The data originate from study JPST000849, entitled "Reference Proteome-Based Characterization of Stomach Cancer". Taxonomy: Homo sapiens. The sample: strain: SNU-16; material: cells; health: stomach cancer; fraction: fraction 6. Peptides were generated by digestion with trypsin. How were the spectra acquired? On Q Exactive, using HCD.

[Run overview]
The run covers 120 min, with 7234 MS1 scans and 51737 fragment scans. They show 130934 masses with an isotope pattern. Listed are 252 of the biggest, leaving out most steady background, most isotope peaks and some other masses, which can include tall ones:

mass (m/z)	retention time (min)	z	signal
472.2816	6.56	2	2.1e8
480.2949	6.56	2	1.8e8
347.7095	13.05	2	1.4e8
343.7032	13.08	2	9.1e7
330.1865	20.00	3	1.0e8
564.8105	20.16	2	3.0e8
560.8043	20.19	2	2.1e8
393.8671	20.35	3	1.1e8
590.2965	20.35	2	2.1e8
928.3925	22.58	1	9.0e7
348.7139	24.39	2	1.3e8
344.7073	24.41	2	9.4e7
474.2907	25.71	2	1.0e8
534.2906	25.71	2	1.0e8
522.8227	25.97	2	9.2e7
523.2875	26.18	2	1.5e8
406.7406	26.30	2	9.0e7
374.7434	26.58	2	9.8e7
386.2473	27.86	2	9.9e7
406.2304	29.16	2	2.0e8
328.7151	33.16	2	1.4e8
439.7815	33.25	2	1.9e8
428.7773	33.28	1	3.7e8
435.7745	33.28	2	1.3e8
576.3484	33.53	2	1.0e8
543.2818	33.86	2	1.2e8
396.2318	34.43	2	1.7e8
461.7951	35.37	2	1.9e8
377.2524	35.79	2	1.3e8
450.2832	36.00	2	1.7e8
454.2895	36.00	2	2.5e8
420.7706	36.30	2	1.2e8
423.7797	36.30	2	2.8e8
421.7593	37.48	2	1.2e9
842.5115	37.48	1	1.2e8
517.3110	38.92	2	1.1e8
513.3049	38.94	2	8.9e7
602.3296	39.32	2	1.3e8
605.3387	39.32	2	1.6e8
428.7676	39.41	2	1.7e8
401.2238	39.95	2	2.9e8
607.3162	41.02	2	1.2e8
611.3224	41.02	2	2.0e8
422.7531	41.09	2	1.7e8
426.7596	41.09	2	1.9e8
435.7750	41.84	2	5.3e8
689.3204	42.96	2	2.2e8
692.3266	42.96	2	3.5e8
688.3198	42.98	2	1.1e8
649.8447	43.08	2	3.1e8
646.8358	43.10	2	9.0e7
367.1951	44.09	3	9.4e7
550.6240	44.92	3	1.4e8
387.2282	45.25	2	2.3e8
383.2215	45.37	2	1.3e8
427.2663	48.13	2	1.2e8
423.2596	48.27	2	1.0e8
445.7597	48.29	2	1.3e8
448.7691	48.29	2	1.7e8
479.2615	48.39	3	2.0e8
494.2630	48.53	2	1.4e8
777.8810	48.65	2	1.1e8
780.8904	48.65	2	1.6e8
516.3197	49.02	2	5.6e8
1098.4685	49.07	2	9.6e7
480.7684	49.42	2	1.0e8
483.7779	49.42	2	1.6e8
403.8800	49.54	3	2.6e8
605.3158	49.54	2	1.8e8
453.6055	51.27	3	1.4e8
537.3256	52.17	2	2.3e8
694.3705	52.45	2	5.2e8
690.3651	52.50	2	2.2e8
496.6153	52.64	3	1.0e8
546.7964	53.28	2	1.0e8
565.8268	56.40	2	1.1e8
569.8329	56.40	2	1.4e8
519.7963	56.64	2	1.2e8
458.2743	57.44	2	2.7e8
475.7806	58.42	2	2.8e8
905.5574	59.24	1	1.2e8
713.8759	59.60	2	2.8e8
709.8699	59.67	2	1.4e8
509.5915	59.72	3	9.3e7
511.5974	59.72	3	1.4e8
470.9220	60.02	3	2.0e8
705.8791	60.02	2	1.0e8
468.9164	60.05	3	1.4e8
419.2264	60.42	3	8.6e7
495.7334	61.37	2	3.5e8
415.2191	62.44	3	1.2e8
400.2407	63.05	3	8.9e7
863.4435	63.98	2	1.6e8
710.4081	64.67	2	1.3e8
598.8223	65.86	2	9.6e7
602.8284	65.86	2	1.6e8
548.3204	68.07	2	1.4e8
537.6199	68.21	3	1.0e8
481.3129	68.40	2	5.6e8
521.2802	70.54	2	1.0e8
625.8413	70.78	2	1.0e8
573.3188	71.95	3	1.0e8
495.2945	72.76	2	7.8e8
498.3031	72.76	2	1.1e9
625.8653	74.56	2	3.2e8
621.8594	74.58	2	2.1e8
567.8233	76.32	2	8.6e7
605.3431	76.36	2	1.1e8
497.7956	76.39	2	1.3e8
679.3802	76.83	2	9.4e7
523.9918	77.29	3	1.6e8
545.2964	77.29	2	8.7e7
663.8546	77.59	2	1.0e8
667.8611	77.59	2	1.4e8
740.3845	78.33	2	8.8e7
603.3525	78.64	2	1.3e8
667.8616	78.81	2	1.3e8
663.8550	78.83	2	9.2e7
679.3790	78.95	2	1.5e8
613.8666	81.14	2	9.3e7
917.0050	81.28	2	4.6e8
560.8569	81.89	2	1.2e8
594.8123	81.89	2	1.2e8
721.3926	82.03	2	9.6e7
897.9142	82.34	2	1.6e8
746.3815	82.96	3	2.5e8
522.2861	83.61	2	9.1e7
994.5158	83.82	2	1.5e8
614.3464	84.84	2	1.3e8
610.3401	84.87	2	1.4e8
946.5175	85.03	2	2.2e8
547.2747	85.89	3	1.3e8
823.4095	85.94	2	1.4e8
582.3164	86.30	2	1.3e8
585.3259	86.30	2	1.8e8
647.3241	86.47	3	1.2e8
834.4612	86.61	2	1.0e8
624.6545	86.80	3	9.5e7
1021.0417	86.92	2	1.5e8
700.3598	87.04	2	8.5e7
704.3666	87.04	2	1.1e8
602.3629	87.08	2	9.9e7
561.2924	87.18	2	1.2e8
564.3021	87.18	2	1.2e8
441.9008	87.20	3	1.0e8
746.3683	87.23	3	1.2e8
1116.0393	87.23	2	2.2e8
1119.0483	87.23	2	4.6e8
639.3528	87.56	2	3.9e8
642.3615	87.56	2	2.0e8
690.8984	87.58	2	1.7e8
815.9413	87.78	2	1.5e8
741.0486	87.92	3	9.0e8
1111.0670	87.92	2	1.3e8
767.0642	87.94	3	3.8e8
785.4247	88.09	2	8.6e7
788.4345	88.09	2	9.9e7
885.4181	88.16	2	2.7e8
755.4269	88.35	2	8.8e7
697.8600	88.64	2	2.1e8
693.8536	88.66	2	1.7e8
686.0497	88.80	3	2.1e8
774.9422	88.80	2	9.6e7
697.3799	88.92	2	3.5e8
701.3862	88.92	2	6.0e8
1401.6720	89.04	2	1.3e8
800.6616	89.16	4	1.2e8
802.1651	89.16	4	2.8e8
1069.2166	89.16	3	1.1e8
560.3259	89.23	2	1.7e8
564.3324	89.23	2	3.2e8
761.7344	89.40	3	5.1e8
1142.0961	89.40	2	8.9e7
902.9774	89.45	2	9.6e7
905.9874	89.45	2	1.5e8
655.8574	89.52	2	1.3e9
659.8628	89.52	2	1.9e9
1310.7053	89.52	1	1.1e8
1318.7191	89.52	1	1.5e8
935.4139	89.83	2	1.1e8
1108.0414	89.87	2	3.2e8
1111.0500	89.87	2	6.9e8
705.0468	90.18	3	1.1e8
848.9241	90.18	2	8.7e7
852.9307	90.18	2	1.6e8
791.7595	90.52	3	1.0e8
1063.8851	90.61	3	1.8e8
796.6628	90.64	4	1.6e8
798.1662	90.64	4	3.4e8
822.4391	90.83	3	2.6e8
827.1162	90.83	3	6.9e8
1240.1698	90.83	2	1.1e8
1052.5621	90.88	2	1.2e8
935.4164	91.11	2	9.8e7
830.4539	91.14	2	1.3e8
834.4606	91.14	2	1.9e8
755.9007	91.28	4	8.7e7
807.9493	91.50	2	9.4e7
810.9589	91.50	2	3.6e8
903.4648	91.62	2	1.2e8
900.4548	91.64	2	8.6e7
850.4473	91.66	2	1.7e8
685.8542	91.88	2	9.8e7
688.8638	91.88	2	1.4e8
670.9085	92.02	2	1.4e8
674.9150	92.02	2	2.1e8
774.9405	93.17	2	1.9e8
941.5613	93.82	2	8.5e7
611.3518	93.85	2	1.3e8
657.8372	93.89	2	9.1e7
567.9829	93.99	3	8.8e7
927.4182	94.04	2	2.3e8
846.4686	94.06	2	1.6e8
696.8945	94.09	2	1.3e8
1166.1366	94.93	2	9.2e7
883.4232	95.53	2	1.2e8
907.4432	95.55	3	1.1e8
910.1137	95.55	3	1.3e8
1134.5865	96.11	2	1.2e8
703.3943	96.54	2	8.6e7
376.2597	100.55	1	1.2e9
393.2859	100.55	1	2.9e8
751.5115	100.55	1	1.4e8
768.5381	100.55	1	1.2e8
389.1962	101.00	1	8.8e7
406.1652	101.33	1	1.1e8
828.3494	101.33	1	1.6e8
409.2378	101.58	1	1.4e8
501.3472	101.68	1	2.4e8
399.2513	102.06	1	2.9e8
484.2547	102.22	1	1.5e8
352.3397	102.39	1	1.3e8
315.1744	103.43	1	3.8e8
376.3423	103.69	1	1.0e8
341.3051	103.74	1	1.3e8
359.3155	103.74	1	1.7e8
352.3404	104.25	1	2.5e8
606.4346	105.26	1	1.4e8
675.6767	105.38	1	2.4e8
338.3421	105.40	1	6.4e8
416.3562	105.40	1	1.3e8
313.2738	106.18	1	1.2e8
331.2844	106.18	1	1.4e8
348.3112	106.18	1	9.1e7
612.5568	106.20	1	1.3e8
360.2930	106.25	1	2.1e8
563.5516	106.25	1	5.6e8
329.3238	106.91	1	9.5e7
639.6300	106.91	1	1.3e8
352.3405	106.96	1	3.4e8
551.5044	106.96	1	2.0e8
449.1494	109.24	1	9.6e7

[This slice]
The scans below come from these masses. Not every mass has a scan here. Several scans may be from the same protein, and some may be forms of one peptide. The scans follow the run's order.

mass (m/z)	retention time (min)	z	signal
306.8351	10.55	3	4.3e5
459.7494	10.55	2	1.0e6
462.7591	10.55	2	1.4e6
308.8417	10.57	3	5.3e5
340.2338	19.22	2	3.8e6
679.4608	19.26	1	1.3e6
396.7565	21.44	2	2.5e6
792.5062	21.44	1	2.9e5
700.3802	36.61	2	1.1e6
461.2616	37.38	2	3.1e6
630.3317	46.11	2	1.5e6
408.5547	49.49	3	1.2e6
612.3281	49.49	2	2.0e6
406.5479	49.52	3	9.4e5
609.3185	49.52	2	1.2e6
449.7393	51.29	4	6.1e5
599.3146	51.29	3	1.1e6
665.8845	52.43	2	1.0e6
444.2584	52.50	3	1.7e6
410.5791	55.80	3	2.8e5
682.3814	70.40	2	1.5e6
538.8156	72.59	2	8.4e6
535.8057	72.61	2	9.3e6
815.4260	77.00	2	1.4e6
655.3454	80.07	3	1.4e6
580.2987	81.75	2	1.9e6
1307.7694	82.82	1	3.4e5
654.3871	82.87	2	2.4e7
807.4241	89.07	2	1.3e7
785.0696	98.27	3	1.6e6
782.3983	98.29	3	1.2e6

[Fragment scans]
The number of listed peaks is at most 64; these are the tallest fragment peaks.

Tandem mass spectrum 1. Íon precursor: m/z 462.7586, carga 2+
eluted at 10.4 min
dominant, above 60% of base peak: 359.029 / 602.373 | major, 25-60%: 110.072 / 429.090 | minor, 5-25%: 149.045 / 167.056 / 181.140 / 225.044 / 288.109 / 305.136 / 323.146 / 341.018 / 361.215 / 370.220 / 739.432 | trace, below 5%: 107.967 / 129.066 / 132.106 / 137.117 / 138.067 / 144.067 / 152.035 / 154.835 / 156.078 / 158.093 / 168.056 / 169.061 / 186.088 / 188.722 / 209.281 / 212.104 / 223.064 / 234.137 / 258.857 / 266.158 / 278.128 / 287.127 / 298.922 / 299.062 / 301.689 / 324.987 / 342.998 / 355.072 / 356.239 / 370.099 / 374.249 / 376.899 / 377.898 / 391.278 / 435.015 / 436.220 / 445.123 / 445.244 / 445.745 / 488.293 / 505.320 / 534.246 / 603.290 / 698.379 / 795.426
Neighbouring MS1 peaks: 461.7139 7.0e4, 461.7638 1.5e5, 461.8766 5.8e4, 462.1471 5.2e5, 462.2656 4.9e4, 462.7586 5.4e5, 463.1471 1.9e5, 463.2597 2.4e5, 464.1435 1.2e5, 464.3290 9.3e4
Peak labels: y1 (181.140) | y3 (391.278) | y4 (505.320) | y5 (602.373) | y5²⁺ (301.689) | y6 (739.432) | y6²⁺ (370.220) | b2 (186.088) | b3 (323.146) | b5 (534.246) | y3-NH3 (374.249) | y4-NH3 (488.293) | b2-NH3 (169.061) | b3-H2O (305.136) | a2 (158.093) | internal PN (212.104) | imm. H (110.072)
Candidate peptides:
#1 GQHPNPLR(+6.02) [secure, 98%]
From: Platelet-activating factor acetylhydrolase IB subunit alpha1 (PAFAH1B3, Q15102)

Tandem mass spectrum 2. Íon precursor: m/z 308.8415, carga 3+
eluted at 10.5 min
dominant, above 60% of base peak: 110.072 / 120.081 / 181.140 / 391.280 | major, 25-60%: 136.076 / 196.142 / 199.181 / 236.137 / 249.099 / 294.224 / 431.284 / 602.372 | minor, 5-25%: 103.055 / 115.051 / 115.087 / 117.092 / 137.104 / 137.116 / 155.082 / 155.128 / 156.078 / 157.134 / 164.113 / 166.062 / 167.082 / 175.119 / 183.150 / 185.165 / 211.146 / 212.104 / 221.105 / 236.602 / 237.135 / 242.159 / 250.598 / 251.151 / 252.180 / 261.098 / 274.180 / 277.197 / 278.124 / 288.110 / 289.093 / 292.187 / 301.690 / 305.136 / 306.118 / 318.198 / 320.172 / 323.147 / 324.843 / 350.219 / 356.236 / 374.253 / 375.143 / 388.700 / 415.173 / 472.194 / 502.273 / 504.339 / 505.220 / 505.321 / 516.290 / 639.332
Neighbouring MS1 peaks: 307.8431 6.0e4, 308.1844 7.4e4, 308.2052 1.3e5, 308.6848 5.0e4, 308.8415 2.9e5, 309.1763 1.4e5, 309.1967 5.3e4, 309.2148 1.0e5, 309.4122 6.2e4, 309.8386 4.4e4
Same neutral mass as scan 1, in a different charge state and at about the same time. Shared peaks include that scan's b3, y1, y3, y4, y5 and y5²⁺.
Peak labels: y1 (181.140) | y2 (294.224) | y3 (391.280) | y3²⁺ (196.142) | y4 (505.321) | y5 (602.372) | y5²⁺ (301.690) | b3 (323.147) | y1-NH3 (164.113) | y2-NH3 (277.197) | y3-NH3 (374.253) | b3-H2O (305.136) | b3-NH3 (306.118) | internal PL-CO (183.150) | internal PL (211.146) | internal PN (212.104) | imm. H (110.072)
Candidate peptides:
#1 GQHPNPLR(+6.02) [secure, 98%]
From: Platelet-activating factor acetylhydrolase IB subunit alpha1 (PAFAH1B3, Q15102)

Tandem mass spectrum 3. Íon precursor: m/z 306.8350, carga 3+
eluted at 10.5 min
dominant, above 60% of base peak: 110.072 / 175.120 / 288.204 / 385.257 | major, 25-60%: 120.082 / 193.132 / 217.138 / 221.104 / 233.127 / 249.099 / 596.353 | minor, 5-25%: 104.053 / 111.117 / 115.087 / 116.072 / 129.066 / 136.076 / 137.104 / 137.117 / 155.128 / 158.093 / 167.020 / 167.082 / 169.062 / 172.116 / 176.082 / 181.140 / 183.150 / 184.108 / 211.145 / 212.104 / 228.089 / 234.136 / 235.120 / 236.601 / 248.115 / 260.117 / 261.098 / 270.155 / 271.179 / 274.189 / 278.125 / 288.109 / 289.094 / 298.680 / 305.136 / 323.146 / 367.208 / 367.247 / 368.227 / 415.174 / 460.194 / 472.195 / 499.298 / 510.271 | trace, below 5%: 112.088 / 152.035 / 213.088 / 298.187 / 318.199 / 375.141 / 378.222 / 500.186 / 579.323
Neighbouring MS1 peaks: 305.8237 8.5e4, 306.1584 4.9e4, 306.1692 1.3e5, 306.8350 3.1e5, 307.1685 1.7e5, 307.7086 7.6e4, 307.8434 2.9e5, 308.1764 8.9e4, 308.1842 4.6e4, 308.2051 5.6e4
Compared with scan 1, this peptide measures about 6.02 Da lighter. Shared peaks include scan 1's b3. Shifted by that mass, divided by the ion's charge: scan 1's y1 to 175.120, y3 to 385.257, y4 to 499.298, y5 to 596.353, y5²⁺ to 298.680.
Peak labels: y1 (175.120) | y2 (288.204) | y3 (385.257) | y3²⁺ (193.132) | y4 (499.298) | y5 (596.353) | y5²⁺ (298.680) | y6²⁺ (367.208) | b3 (323.146) | y2-NH3 (271.179) | y3-H2O (367.247) | y3-NH3 (368.227) | y5-NH3 (579.323) | b2-NH3 (169.062) | b3-H2O (305.136) | a2 (158.093) | internal PL-CO (183.150) | internal PN-CO (184.108) | internal PL (211.145) | internal PN (212.104) | internal HP (235.120) | imm. H (110.072) | imm. R-NH3 (112.088)
Candidate peptides:
#1 GQHPNPLR [secure, 99%]
From: Platelet-activating factor acetylhydrolase IB subunit alpha1 (PAFAH1B3, Q15102)

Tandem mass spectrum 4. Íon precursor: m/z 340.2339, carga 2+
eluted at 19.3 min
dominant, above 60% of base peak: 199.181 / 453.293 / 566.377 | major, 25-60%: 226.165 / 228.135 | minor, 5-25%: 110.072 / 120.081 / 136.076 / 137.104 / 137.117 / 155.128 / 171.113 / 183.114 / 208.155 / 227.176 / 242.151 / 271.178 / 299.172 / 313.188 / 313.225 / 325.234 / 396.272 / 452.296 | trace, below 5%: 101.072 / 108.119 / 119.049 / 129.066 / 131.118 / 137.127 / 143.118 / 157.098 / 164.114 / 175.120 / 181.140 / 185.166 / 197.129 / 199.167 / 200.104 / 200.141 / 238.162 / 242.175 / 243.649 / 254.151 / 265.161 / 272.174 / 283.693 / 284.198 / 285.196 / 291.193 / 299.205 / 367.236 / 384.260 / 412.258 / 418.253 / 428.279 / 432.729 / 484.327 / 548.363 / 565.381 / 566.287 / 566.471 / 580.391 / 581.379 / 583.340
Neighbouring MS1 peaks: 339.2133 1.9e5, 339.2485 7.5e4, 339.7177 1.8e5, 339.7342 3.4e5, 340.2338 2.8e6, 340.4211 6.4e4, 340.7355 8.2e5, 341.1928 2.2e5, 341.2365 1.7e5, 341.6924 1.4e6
Peak labels: y1 (155.128) | y2 (226.165) | y3 (325.234) | y4 (396.272) | y5 (453.293) | y6 (566.377) | y6²⁺ (283.693) | b2 (227.176) | b3 (284.198) | y1-H2O (137.117) | y2-H2O (208.155) | a2 (199.181) | internal GA-CO (101.072) | internal GA (129.066) | internal LG-CO (143.118) | internal LG (171.113) | internal GAV (228.135) | internal LGA (242.151) | internal GAVA (299.172)
Candidate peptides:
#1 ILGAVAK(+8.01) [probable, 85%]
#2 IIGAVAK(+8.01) [outside chance, 10%]
I/L variants: identical fragment masses.
From: Vinculin (VCL, P18206) (or a close relative)

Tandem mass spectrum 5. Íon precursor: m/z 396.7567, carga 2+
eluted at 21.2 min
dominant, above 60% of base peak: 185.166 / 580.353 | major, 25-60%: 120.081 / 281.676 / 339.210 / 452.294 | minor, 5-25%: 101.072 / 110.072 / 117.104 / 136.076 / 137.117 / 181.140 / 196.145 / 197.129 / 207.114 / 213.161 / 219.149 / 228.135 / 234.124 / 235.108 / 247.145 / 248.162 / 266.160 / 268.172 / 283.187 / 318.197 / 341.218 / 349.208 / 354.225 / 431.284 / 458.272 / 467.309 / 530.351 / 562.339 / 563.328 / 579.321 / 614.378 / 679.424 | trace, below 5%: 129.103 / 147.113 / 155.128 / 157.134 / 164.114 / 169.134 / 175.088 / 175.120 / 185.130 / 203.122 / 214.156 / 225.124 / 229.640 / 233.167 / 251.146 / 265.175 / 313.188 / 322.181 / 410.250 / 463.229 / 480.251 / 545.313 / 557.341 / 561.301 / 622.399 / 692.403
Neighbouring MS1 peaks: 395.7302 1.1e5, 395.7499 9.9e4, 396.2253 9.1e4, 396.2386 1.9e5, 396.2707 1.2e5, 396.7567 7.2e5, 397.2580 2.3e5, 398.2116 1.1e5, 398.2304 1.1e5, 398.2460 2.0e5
Peak labels: y1 (181.140) | y2 (268.172) | y3 (339.210) | y4 (452.294) | y5 (580.353) | y6 (679.424) | b2 (213.161) | b3 (341.218) | y1-NH3 (164.114) | y2-NH3 (251.146) | y3-NH3 (322.181) | y5-H2O (562.339) | y5-NH3 (563.328) | y5-H2O²⁺ (281.676) | a2 (185.166) | internal IA-CO (157.134) | internal IA (185.130) | internal VQ (228.135) | internal QIA (313.188) | imm. Q (101.072)
Candidate peptides:
#1 LVQIASR(+6.02) [secure, 99%]
From: Heterogeneous nuclear ribonucleoprotein U-like protein 2 (HNRNPUL2, Q1KMD3)

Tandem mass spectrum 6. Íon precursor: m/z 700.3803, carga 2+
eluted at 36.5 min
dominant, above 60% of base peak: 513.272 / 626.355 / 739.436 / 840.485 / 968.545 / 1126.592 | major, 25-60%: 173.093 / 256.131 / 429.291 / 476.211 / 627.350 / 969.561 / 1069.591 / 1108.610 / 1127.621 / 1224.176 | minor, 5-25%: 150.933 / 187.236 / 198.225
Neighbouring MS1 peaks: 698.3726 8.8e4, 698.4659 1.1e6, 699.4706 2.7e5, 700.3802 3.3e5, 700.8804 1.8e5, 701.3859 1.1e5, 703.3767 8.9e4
Peak labels: y5 (513.272) | y6 (626.355) | y7 (739.436) | y8 (840.485) | y9 (968.545) | y10 (1069.591) | b2 (173.093) | y11-H2O (1108.610) | b3-H2O (256.131)
Candidate peptides:
#1 ATTGTQTLLSSGTR(+6.02) [secure, 99%]
From: SURP and G-patch domain-containing protein 2 (SUGP2, Q8IX01)

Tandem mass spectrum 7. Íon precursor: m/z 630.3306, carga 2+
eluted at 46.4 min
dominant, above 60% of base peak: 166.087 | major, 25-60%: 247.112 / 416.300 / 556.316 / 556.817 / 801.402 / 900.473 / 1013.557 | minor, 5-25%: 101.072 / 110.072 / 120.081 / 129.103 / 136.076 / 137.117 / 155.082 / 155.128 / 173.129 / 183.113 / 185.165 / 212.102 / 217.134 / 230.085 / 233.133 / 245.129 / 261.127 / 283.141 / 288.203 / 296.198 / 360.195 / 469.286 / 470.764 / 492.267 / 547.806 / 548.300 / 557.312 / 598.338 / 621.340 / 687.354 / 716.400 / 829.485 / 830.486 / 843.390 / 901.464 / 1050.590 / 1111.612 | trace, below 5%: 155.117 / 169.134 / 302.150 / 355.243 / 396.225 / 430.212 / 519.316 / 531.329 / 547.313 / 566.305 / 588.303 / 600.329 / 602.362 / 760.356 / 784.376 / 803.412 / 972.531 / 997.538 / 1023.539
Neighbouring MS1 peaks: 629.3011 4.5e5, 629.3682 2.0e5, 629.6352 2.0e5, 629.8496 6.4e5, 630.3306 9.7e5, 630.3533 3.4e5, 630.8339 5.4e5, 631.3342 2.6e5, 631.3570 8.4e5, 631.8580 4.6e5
Peak labels: y1 (155.128) | y3 (355.243) | y4 (469.286) | y5 (600.329) | y6 (687.354) | y7 (801.402) | y8 (900.473) | y9 (1013.557) | b2 (247.112) | b3 (360.195) | y1-H2O (137.117) | y7-NH3 (784.376) | b2-CH4SO (183.113) | b3-CH4SO (296.198) | precursor-CH4SO²⁺ (598.338)
Candidate peptides:
#1 VM(+15.99)LVNSMNTVK(+8.01) [probable, 90%]
From: Vinculin (VCL, P18206)

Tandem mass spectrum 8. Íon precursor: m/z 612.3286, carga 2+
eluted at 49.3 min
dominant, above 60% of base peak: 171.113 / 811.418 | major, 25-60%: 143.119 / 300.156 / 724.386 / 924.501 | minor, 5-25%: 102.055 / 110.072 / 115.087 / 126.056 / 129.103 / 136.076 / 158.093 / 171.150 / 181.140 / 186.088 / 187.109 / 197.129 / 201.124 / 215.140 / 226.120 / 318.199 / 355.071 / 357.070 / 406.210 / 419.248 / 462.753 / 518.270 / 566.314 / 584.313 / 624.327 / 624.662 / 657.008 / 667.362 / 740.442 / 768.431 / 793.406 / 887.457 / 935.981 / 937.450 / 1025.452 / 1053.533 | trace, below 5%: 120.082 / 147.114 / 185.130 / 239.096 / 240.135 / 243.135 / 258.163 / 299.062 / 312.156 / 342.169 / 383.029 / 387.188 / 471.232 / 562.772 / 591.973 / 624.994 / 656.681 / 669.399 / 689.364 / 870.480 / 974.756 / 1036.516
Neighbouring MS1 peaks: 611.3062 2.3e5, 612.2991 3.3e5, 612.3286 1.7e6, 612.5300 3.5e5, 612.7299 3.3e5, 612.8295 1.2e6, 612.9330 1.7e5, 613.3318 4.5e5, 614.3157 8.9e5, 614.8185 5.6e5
Peak labels: y1 (181.140) | y2 (318.199) | y3 (419.248) | y4 (566.314) | y5 (667.362) | y6 (724.386) | y7 (811.418) | y7²⁺ (406.210) | y8 (924.501) | y8²⁺ (462.753) | y9 (1053.533) | b2 (171.113) | b3 (300.156) | y7-H2O (793.406) | y9-NH3 (1036.516) | y9-H2O²⁺ (518.270) | a2 (143.119) | internal IS (201.124) | internal LE-CO (215.140) | internal LE (243.135) | internal EISG (387.188) | imm. E (102.055) | imm. H (110.072) | imm. F (120.082)
Candidate peptides:
#1 GLEISGTFTHR(+6.02) [secure, 99%]
From: AP-2 complex subunit beta (AP2B1, P63010)

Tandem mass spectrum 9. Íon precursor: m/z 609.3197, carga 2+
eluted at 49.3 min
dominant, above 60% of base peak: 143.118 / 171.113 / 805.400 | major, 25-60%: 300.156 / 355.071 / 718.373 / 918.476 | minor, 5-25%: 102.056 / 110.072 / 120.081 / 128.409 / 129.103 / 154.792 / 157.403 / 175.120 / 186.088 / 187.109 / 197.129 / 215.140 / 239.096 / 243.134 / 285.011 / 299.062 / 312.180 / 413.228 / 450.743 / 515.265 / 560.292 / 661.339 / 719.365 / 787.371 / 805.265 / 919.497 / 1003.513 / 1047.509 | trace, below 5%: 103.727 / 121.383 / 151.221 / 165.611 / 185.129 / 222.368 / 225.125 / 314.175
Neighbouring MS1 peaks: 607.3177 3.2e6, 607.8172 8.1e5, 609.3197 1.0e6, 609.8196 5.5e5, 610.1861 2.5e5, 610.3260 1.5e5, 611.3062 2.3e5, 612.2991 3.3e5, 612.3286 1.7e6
Relative to scan 8, the neutral mass is about 6.02 Da lighter. Shared peaks include scan 8's b2 and b3. Shifted by that mass: that scan's y1 to 175.120, y2 to 312.180, y3 to 413.228, y4 to 560.292, y5 to 661.339.
Peak labels: y1 (175.120) | y2 (312.180) | y3 (413.228) | y4 (560.292) | y5 (661.339) | y6 (718.373) | y8 (918.476) | y9 (1047.509) | b2 (171.113) | b3 (300.156) | b8 (805.400) | y7-H2O (787.371) | y8-H2O²⁺ (450.743) | y9-H2O²⁺ (515.265) | a2 (143.118) | internal LE-CO (215.140) | internal LE-H2O (225.125) | internal LE (243.134) | imm. E (102.056) | imm. H (110.072) | imm. F (120.081)
Candidate peptides:
#1 GLEISGTFTHR [secure, 99%]
From: AP-2 complex subunit beta (AP2B1, P63010)

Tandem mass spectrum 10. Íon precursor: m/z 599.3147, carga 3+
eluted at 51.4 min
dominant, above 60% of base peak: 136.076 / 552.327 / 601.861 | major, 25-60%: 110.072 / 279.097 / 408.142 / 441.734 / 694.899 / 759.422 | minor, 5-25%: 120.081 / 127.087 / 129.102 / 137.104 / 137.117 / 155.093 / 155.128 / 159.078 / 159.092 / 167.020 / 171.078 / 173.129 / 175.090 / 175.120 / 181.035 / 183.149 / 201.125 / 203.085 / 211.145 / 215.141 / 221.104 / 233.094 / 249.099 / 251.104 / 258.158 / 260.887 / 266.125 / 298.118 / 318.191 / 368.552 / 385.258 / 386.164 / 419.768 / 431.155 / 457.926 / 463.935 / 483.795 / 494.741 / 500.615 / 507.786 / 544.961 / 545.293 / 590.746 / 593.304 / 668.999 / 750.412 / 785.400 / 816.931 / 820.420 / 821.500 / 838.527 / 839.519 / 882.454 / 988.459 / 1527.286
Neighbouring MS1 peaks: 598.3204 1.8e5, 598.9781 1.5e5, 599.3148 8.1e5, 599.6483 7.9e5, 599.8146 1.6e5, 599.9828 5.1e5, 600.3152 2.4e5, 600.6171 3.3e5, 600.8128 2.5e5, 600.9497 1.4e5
Peak labels: y1 (175.120) | y3 (385.258) | y7 (838.527) | y7²⁺ (419.768) | y8²⁺ (483.795) | y9²⁺ (552.327) | y10²⁺ (601.861) | y11²⁺ (694.899) | y12²⁺ (759.422) | y13²⁺ (816.931) | y13³⁺ (544.961) | b2 (279.097) | b3 (408.142) | y7-NH3 (821.500) | y12-H2O²⁺ (750.412) | a2 (251.104) | precursor-H2O³⁺ (593.304) | internal VT-CO (173.129) | internal PI-CO (183.149) | internal VT (201.125) | internal PI (211.145) | internal TR (258.158) | internal HQ (266.125) | internal DEW (431.155) | imm. H (110.072) | imm. Y (136.076) | imm. W (159.092) | y13³⁺ iso1 (545.293)
Candidate peptides:
#1 YDEWVHQPVTRPIR [secure, 99%]
From: Fatty acid 2-hydroxylase (FA2H, Q7L5A8)

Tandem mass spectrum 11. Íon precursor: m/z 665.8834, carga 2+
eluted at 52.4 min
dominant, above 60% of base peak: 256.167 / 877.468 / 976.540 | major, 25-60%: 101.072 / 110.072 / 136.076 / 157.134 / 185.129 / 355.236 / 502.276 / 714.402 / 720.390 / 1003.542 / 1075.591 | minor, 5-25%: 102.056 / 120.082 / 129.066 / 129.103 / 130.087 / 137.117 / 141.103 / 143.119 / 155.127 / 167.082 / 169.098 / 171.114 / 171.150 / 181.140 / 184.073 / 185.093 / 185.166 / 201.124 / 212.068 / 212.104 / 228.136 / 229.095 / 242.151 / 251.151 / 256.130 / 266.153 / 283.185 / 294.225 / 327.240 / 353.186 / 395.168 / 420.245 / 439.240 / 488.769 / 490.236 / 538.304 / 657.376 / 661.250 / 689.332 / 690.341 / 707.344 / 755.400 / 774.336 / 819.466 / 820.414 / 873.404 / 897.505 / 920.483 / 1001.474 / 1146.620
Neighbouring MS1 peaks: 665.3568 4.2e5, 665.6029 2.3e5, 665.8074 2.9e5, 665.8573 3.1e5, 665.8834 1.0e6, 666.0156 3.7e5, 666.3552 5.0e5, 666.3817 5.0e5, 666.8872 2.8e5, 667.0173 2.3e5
Peak labels: y1 (181.140) | y2 (294.225) | y5 (657.376) | y6 (714.402) | y7 (877.468) | y7²⁺ (439.240) | y8 (976.540) | y8²⁺ (488.769) | y9 (1075.591) | y9²⁺ (538.304) | b2 (185.129) | b3 (256.167) | b4 (355.236) | a2 (157.134) | a4 (327.240) | internal AV-CO (143.119) | internal AV (171.114) | imm. E (102.056) | imm. H (110.072) | imm. Y (136.076)
Candidate peptides:
#1 ALAVVYGPHEIR(+6.02) [secure, 99%]
From: Exosome complex component RRP41 (EXOSC4, Q9NPD3)

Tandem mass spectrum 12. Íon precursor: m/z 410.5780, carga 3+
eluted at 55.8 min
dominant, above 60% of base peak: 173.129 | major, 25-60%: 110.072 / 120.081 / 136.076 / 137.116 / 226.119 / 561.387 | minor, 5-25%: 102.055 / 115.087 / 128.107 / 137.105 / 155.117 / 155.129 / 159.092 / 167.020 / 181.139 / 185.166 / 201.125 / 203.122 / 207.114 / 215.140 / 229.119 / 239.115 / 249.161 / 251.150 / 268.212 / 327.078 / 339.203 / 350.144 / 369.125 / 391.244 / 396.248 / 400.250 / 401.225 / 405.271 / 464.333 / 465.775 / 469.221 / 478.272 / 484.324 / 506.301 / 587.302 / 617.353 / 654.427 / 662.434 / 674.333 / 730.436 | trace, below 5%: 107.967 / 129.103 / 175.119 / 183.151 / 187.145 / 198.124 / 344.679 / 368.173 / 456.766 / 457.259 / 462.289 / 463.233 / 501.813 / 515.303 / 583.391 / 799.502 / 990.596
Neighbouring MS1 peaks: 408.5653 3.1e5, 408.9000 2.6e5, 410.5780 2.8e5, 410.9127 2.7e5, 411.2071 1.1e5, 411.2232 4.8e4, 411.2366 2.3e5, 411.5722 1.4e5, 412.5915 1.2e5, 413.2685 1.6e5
Peak labels: y1 (155.129) | y2 (268.212) | y4 (464.333) | y5 (561.387) | y6 (662.434) | y7 (799.502) | y7²⁺ (400.250) | y8²⁺ (465.775) | y9²⁺ (515.303) | b2 (201.125) | y1-H2O (137.116) | y7-H2O²⁺ (391.244) | y8-H2O²⁺ (456.766) | y8-NH3²⁺ (457.259) | y9-H2O²⁺ (506.301) | a2 (173.129) | imm. H (110.072)
Candidate peptides:
#1 SLVMHTPPVLK(+8.01) [secure, 99%]
From: Proliferation marker protein Ki-67 (MKI67, P46013)

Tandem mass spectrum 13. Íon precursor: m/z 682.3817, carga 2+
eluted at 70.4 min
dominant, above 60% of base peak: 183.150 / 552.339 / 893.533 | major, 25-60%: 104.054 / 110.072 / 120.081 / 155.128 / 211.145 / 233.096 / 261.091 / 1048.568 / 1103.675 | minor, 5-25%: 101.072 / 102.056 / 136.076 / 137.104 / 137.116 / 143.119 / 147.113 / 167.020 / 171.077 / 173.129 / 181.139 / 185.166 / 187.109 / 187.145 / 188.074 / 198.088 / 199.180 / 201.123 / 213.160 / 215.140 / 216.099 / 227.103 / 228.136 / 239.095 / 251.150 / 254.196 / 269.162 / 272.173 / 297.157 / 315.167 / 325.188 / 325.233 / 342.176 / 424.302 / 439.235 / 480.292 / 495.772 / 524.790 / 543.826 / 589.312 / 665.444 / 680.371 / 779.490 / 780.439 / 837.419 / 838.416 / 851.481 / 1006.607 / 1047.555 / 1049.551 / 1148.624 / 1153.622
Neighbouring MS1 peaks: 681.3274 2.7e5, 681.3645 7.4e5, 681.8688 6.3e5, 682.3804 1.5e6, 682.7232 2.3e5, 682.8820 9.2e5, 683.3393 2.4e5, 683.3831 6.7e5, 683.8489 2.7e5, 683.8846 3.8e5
Peak labels: y1 (155.128) | y2 (254.196) | y3 (325.233) | y4 (424.302) | y6 (665.444) | y7 (779.490) | y8 (893.533) | y10 (1103.675) | y10²⁺ (552.339) | b2 (261.091) | y1-H2O (137.116) | y10-NH3²⁺ (543.826) | a2 (233.096) | internal PLN (325.188) | internal LNN (342.176) | internal PLNN (439.235) | internal PLNNLQ (680.371) | imm. Q (101.072) | imm. E (102.056) | imm. M (104.054)
Candidate peptides:
#1 MEPLNNLQVAVK(+8.01) [secure, 99%]
From: AP-2 complex subunit beta (AP2B1, P63010) (or a close relative)

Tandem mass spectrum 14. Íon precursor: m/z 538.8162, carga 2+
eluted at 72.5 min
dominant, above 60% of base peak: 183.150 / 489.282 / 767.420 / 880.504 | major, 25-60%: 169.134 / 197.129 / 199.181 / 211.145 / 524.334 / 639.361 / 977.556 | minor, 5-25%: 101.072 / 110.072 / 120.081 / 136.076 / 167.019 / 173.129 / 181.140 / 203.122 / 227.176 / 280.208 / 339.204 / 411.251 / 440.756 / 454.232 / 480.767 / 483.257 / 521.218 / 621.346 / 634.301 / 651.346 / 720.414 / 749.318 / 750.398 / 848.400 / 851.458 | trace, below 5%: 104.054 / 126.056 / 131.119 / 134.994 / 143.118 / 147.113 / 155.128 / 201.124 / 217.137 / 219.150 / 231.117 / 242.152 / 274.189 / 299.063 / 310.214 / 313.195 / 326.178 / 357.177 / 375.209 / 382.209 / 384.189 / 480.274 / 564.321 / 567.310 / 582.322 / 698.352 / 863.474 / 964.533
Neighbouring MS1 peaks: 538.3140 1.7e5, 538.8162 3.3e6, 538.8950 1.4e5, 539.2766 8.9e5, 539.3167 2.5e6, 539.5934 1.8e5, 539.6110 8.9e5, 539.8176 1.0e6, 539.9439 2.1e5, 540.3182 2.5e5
Peak labels: y1 (181.140) | y2 (280.208) | y3 (411.251) | y4 (524.334) | y5 (639.361) | y6 (767.420) | y7 (880.504) | y7²⁺ (440.756) | y8 (977.556) | y8²⁺ (489.282) | b2 (197.129) | b3 (310.214) | y5-H2O (621.346) | y6-NH3 (750.398) | y6-H2O²⁺ (375.209) | y7-NH3 (863.474) | y8-H2O²⁺ (480.274) | y8-NH3²⁺ (480.767) | a2 (169.134) | internal PL-CO (183.150) | internal MV-CO (203.122) | internal PL (211.145) | internal MV (231.117) | internal LQ (242.152) | internal PLQ (339.204) | internal LQD (357.177) | internal PLQD (454.232) | internal PLQDLM (698.352) | imm. Q (101.072) | imm. M (104.054)
Candidate peptides:
#1 VPLQDLMVR(+6.02) [secure, 99%]
From: Aspartyl aminopeptidase (DNPEP, Q9ULA0)

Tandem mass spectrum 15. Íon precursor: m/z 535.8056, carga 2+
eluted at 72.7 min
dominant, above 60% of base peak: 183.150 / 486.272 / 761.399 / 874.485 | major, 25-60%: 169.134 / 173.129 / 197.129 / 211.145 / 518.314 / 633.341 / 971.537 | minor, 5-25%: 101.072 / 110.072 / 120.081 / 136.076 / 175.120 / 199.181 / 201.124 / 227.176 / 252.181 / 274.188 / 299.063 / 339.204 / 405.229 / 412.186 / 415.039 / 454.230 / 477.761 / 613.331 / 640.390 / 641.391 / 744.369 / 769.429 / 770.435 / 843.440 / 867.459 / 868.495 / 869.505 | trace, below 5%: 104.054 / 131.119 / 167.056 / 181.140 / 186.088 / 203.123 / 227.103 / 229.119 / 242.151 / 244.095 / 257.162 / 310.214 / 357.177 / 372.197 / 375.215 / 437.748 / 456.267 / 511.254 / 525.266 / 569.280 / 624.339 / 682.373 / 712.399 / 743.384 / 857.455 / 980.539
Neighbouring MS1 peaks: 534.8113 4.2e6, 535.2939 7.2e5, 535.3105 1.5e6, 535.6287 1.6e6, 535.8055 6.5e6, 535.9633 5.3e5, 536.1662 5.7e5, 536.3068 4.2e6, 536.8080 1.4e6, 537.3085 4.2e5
Relative to scan 14, this peptide measures about 6.02 Da lighter. The peaks in common include that scan's b2 and b3. Shifted by that mass: that scan's y1 to 175.120, y2 to 274.188, y3 to 405.229, y4 to 518.314, y5 to 633.341.
Peak labels: y1 (175.120) | y2 (274.188) | y3 (405.229) | y4 (518.314) | y5 (633.341) | y6 (761.399) | y7 (874.485) | y7²⁺ (437.748) | y8 (971.537) | y8²⁺ (486.272) | b2 (197.129) | b3 (310.214) | y2-NH3 (257.162) | y6-H2O (743.384) | y6-NH3 (744.369) | y6-H2O²⁺ (372.197) | y7-NH3 (857.455) | y8-NH3²⁺ (477.761) | a2 (169.134) | internal PL-CO (183.150) | internal DL-CO (201.124) | internal PL (211.145) | internal DL (229.119) | internal LQ (242.151) | internal QD (244.095) | internal PLQ (339.204) | internal LQD (357.177) | internal PLQD (454.230) | imm. Q (101.072) | imm. M (104.054)
Candidate peptides:
#1 VPLQDLMVR [secure, 99%]
From: Aspartyl aminopeptidase (DNPEP, Q9ULA0)

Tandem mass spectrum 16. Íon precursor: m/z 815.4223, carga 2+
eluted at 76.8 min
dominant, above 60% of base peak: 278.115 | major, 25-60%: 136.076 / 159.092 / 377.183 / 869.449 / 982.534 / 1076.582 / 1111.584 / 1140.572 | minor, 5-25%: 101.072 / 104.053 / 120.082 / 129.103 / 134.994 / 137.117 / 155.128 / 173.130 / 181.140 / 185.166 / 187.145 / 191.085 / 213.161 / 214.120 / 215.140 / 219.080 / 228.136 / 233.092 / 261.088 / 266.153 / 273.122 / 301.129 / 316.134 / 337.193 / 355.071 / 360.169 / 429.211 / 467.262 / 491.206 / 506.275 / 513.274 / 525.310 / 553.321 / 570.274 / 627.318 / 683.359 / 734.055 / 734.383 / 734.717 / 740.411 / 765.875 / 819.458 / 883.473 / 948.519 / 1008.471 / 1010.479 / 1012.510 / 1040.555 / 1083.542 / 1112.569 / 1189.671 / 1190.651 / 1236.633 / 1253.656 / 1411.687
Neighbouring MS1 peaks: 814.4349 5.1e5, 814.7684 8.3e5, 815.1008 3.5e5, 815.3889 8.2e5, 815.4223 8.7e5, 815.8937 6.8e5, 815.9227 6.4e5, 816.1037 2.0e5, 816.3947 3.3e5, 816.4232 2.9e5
Peak labels: y1 (181.140) | y4 (570.274) | y5 (683.359) | y7 (883.473) | y8 (1012.510) | y9 (1083.542) | y10 (1140.572) | y11 (1253.656) | b2 (278.115) | b3 (377.183) | y4-CH4SO (506.275) | y8-CH4SO (948.519) | y10-CH4SO (1076.582) | y11-NH3 (1236.633) | b2-NH3 (261.088) | imm. Q (101.072) | imm. M (104.053) | imm. Y (136.076)
Candidate peptides:
#1 YNVLGAETVLNQM(+15.99)R(+6.02) [secure, 99%]
From: Heterogeneous nuclear ribonucleoprotein U-like protein 2 (HNRNPUL2, Q1KMD3)

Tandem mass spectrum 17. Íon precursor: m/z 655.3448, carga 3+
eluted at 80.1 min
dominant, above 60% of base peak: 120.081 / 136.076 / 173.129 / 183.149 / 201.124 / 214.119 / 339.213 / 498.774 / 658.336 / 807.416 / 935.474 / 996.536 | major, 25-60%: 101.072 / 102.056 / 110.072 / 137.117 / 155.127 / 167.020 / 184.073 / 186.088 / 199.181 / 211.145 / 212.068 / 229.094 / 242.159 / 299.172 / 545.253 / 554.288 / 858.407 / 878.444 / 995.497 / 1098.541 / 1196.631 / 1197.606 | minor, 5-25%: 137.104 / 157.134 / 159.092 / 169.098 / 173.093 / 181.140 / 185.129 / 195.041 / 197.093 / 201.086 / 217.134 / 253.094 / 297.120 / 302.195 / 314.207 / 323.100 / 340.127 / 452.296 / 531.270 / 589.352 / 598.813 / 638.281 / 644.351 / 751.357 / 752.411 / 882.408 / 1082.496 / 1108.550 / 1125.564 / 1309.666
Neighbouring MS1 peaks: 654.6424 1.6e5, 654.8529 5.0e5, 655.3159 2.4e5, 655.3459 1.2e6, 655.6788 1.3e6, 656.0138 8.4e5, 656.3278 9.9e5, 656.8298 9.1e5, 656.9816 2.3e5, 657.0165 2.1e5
Peak labels: y1 (155.127) | y2 (242.159) | y3 (339.213) | y4 (452.296) | y5 (589.352) | y6 (752.411) | y8 (996.536) | y8²⁺ (498.774) | y9 (1125.564) | y10 (1196.631) | y10²⁺ (598.813) | b2 (229.094) | y1-H2O (137.117) | y9-NH3 (1108.550) | y9-H2O²⁺ (554.288) | b2-NH3 (212.068) | b3-NH3 (340.127) | b6-NH3 (638.281) | internal GQL (299.172) | internal PFYH (545.253) | internal PFYHL (658.336) | imm. Q (101.072) | imm. E (102.056) | imm. H (110.072) | imm. F (120.081) | imm. Y (136.076)
Candidate peptides:
#1 NNQGQLIAEPFYHLPSK(+8.01) [secure, 99%]
From: Protein polybromo-1 (PBRM1, Q86U86)

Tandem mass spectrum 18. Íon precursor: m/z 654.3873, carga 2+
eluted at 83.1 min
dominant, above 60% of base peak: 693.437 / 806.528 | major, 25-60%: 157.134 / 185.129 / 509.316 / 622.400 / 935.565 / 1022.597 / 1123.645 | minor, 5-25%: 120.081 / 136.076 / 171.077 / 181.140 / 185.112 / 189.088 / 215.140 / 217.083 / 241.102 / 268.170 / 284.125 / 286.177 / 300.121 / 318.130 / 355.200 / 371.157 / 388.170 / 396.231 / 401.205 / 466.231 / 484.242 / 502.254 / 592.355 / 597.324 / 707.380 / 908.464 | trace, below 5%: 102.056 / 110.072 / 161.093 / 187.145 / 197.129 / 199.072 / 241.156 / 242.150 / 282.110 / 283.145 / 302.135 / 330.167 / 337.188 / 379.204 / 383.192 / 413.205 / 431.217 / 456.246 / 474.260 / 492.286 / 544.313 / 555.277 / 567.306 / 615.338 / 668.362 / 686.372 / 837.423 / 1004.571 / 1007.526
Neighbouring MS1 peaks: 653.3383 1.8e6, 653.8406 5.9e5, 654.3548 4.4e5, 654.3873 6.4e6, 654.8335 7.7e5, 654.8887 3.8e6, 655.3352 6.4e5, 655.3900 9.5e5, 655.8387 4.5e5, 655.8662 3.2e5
Peak labels: y1 (181.140) | y2 (268.170) | y3 (396.231) | y4 (509.316) | y5 (622.400) | y6 (693.437) | y7 (806.528) | y8 (935.565) | y9 (1022.597) | y10 (1123.645) | b2 (185.129) | b3 (286.177) | b5 (502.254) | b6 (615.338) | b7 (686.372) | y3-NH3 (379.204) | y4-NH3 (492.286) | b4-H2O (355.200) | b5-H2O (484.242) | b6-H2O (597.324) | b7-H2O (668.362) | a2 (157.134) | a5 (474.260) | internal TS-CO (161.093) | internal TS-H2O (171.077) | internal LT-CO (187.145) | internal TS (189.088) | internal LT-H2O (197.129) | internal SE-H2O (199.072) | internal LT (215.140) | internal SE (217.083) | internal LQ (242.150) | internal TSE-H2O (300.121) | internal TSE (318.130) | internal SEI (330.167) | internal SEIA (401.205) | internal LTSE (431.217) | imm. E (102.056)
Candidate peptides:
#1 ALTSEIALLQSR(+6.02) [secure, 99%]
From: Dolichyl-diphosphooligosaccharide--protein glycosyltransferase subunit 1 (RPN1, P04843)

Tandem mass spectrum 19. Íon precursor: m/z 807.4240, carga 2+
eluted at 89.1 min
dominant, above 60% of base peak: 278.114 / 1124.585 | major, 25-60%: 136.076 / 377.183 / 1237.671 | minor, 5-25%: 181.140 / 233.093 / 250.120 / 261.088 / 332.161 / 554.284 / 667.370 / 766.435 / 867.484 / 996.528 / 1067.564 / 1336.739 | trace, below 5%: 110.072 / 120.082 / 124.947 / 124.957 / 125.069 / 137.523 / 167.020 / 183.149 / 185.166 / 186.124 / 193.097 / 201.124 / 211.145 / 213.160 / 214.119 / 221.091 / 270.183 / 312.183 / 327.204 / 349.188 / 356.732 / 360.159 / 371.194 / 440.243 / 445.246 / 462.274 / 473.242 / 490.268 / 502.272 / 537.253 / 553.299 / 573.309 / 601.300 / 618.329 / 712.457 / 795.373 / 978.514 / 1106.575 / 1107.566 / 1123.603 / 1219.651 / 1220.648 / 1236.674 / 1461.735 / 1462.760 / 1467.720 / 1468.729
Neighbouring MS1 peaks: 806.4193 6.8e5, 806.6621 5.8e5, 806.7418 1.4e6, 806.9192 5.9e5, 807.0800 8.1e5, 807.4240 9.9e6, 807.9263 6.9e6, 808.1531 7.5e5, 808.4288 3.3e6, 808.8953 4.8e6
Against scan 16, the neutral mass is about 16.00 Da lighter. Recurring here: that scan's b2, b3 and y1. Moved by the same mass: that scan's y4 to 554.284, y5 to 667.370, y7 to 867.484, y8 to 996.528, y9 to 1067.564.
Peak labels: y1 (181.140) | y2 (312.183) | y3 (440.243) | y4 (554.284) | y5 (667.370) | y6 (766.435) | y7 (867.484) | y8 (996.528) | y9 (1067.564) | y10 (1124.585) | y11 (1237.671) | y12 (1336.739) | b2 (278.114) | b3 (377.183) | b4 (490.268) | b6 (618.329) | y4-NH3 (537.253) | y8-H2O (978.514) | y10-H2O (1106.575) | y10-NH3 (1107.566) | y11-H2O (1219.651) | y11-NH3 (1220.648) | b2-NH3 (261.088) | b3-NH3 (360.159) | b4-NH3 (473.242) | b6-NH3 (601.300) | a2 (250.120) | a3 (349.188) | a4 (462.274) | internal VL-CO (185.166) | internal NV-CO (186.124) | internal TV (201.124) | internal VL (213.160) | internal NV (214.119) | internal VLG (270.183) | internal NVL (327.204) | internal LGAE (371.194) | imm. Y (136.076)
Candidate peptides:
#1 YNVLGAETVLNQMR(+6.02) [secure, 99%]
From: Heterogeneous nuclear ribonucleoprotein U-like protein 2 (HNRNPUL2, Q1KMD3)

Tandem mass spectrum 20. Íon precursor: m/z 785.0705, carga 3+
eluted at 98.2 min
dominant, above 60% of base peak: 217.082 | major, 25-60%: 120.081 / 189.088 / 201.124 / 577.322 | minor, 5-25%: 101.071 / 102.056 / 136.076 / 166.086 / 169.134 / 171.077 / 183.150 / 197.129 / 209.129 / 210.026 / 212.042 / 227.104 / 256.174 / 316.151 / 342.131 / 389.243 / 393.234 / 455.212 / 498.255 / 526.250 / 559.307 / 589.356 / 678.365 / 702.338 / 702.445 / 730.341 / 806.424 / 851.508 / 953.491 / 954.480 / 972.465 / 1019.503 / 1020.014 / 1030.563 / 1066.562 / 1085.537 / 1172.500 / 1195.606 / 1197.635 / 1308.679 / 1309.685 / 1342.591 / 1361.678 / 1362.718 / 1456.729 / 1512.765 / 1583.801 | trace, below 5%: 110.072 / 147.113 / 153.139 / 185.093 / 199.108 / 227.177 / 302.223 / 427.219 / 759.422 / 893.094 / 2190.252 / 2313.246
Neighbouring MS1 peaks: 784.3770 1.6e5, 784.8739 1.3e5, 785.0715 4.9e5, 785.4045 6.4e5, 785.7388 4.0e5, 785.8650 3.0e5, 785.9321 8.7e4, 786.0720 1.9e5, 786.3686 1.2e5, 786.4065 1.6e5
Peak labels: y2 (256.174) | y3 (393.234) | y5 (577.322) | y6 (678.365) | y7 (806.424) | y8 (953.491) | y9 (1066.562) | y10 (1195.606) | y11 (1308.679) | y13 (1512.765) | y14 (1583.801) | y18²⁺ (1019.503) | b2 (217.082) | b3 (316.151) | y5-H2O (559.307) | a2 (189.088) | internal VP-CO (169.134) | internal PS (185.093) | internal VP (197.129) | internal TP (199.108) | internal PE (227.104) | internal PED (342.131) | internal EVPE (455.212) | internal PEDLA (526.250) | imm. Q (101.071) | imm. E (102.056) | imm. H (110.072) | imm. F (120.081) | y11 iso1 (1309.685)
Candidate peptides:
#1 SEVPEDLAGFIELFQTPSHTK(+8.01) [secure, 99%]
From: Proliferation marker protein Ki-67 (MKI67, P46013)

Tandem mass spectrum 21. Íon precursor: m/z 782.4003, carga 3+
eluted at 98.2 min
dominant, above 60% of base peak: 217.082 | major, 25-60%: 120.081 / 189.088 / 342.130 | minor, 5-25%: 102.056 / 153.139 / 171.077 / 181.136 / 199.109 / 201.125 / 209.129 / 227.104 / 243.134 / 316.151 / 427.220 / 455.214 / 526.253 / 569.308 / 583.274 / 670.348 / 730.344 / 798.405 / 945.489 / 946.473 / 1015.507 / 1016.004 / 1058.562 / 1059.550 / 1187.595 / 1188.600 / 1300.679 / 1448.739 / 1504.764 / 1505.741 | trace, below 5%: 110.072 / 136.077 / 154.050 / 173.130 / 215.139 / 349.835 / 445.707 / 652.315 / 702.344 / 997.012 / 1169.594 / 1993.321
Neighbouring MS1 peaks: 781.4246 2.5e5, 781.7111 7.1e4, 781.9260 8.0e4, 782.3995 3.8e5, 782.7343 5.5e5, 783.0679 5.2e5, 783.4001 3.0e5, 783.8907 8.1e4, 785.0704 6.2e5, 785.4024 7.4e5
Compared with scan 20, this peptide measures about 8.01 Da lighter. Recurring here: that scan's b2 and b3. Moved by the same mass: scan 20's y5 to 569.308, y6 to 670.348, y7 to 798.405, y8 to 945.489, y9 to 1058.562.
Peak labels: y5 (569.308) | y6 (670.348) | y7 (798.405) | y8 (945.489) | y9 (1058.562) | y10 (1187.595) | y11 (1300.679) | y13 (1504.764) | y18²⁺ (1015.507) | b2 (217.082) | b3 (316.151) | y4-NH3 (455.214) | y10-H2O (1169.594) | a2 (189.088) | internal IE-CO (215.139) | internal PE (227.104) | internal IE (243.134) | internal PED (342.130) | imm. E (102.056) | imm. H (110.072) | imm. F (120.081) | y18²⁺ iso1 (1016.004) | y10 iso1 (1188.600)
Candidate peptides:
#1 SEVPEDLAGFIELFQTPSHTK [probable, 90%]
From: Proliferation marker protein Ki-67 (MKI67, P46013)

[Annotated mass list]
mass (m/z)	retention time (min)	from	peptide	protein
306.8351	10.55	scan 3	GQHPNPLR	PAFAH1B3
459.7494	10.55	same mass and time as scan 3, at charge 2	GQHPNPLR	PAFAH1B3
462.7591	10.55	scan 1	GQHPNPLR(+6.02)	PAFAH1B3
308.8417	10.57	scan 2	GQHPNPLR(+6.02)	PAFAH1B3
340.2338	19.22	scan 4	ILGAVAK(+8.01)	VCL (or a close relative)
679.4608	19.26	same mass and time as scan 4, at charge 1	ILGAVAK(+8.01)	VCL (or a close relative)
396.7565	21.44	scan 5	LVQIASR(+6.02)	HNRNPUL2
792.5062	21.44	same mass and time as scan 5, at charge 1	LVQIASR(+6.02)	HNRNPUL2
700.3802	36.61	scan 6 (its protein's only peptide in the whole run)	ATTGTQTLLSSGTR(+6.02)	SUGP2 (rests on one peptide)
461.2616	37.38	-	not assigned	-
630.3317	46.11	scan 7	VM(+15.99)LVNSMNTVK(+8.01)	VCL
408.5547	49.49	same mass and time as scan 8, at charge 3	GLEISGTFTHR(+6.02)	AP2B1
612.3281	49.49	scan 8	GLEISGTFTHR(+6.02)	AP2B1
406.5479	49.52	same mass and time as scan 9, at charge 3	GLEISGTFTHR	AP2B1
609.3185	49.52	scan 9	GLEISGTFTHR	AP2B1
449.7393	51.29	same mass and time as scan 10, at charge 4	YDEWVHQPVTRPIR	FA2H
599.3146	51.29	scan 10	YDEWVHQPVTRPIR	FA2H
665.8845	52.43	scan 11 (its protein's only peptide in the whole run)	ALAVVYGPHEIR(+6.02)	EXOSC4 (rests on one peptide)
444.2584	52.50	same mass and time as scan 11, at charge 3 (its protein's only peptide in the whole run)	ALAVVYGPHEIR(+6.02)	EXOSC4 (rests on one peptide)
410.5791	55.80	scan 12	SLVMHTPPVLK(+8.01)	MKI67
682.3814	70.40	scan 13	MEPLNNLQVAVK(+8.01)	AP2B1 (or a close relative)
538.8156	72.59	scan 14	VPLQDLMVR(+6.02)	DNPEP
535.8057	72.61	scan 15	VPLQDLMVR	DNPEP
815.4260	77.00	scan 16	YNVLGAETVLNQM(+15.99)R(+6.02)	HNRNPUL2
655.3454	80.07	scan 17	NNQGQLIAEPFYHLPSK(+8.01)	PBRM1
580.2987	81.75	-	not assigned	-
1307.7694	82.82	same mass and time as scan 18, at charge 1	ALTSEIALLQSR(+6.02)	RPN1
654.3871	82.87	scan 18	ALTSEIALLQSR(+6.02)	RPN1
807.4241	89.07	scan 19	YNVLGAETVLNQMR(+6.02)	HNRNPUL2
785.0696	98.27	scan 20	SEVPEDLAGFIELFQTPSHTK(+8.01)	MKI67
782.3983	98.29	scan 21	SEVPEDLAGFIELFQTPSHTK	MKI67

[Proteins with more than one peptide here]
- Scans 4 and 7: 2 peptides of Vinculin (VCL, P18206). These scans cover residues 189-199 and 824-830 of its 1134 residues. 1 of the peptides could also come from a close relative.
- Scans 5, 16 and 19: 2 peptides of Heterogeneous nuclear ribonucleoprotein U-like protein 2 (HNRNPUL2, Q1KMD3). These scans cover residues 481-494 and 522-528 of its 747 residues.
- Scans 8, 9 and 13: 2 peptides of AP-2 complex subunit beta (AP2B1, P63010). These scans cover residues 722-732 and 797-808 of its 937 residues. 1 of the peptides could also come from a close relative.
- Scans 12, 20 and 21: 2 peptides of Proliferation marker protein Ki-67 (MKI67, P46013). These scans cover residues 538-548 and 1704-1724 of its 3256 residues.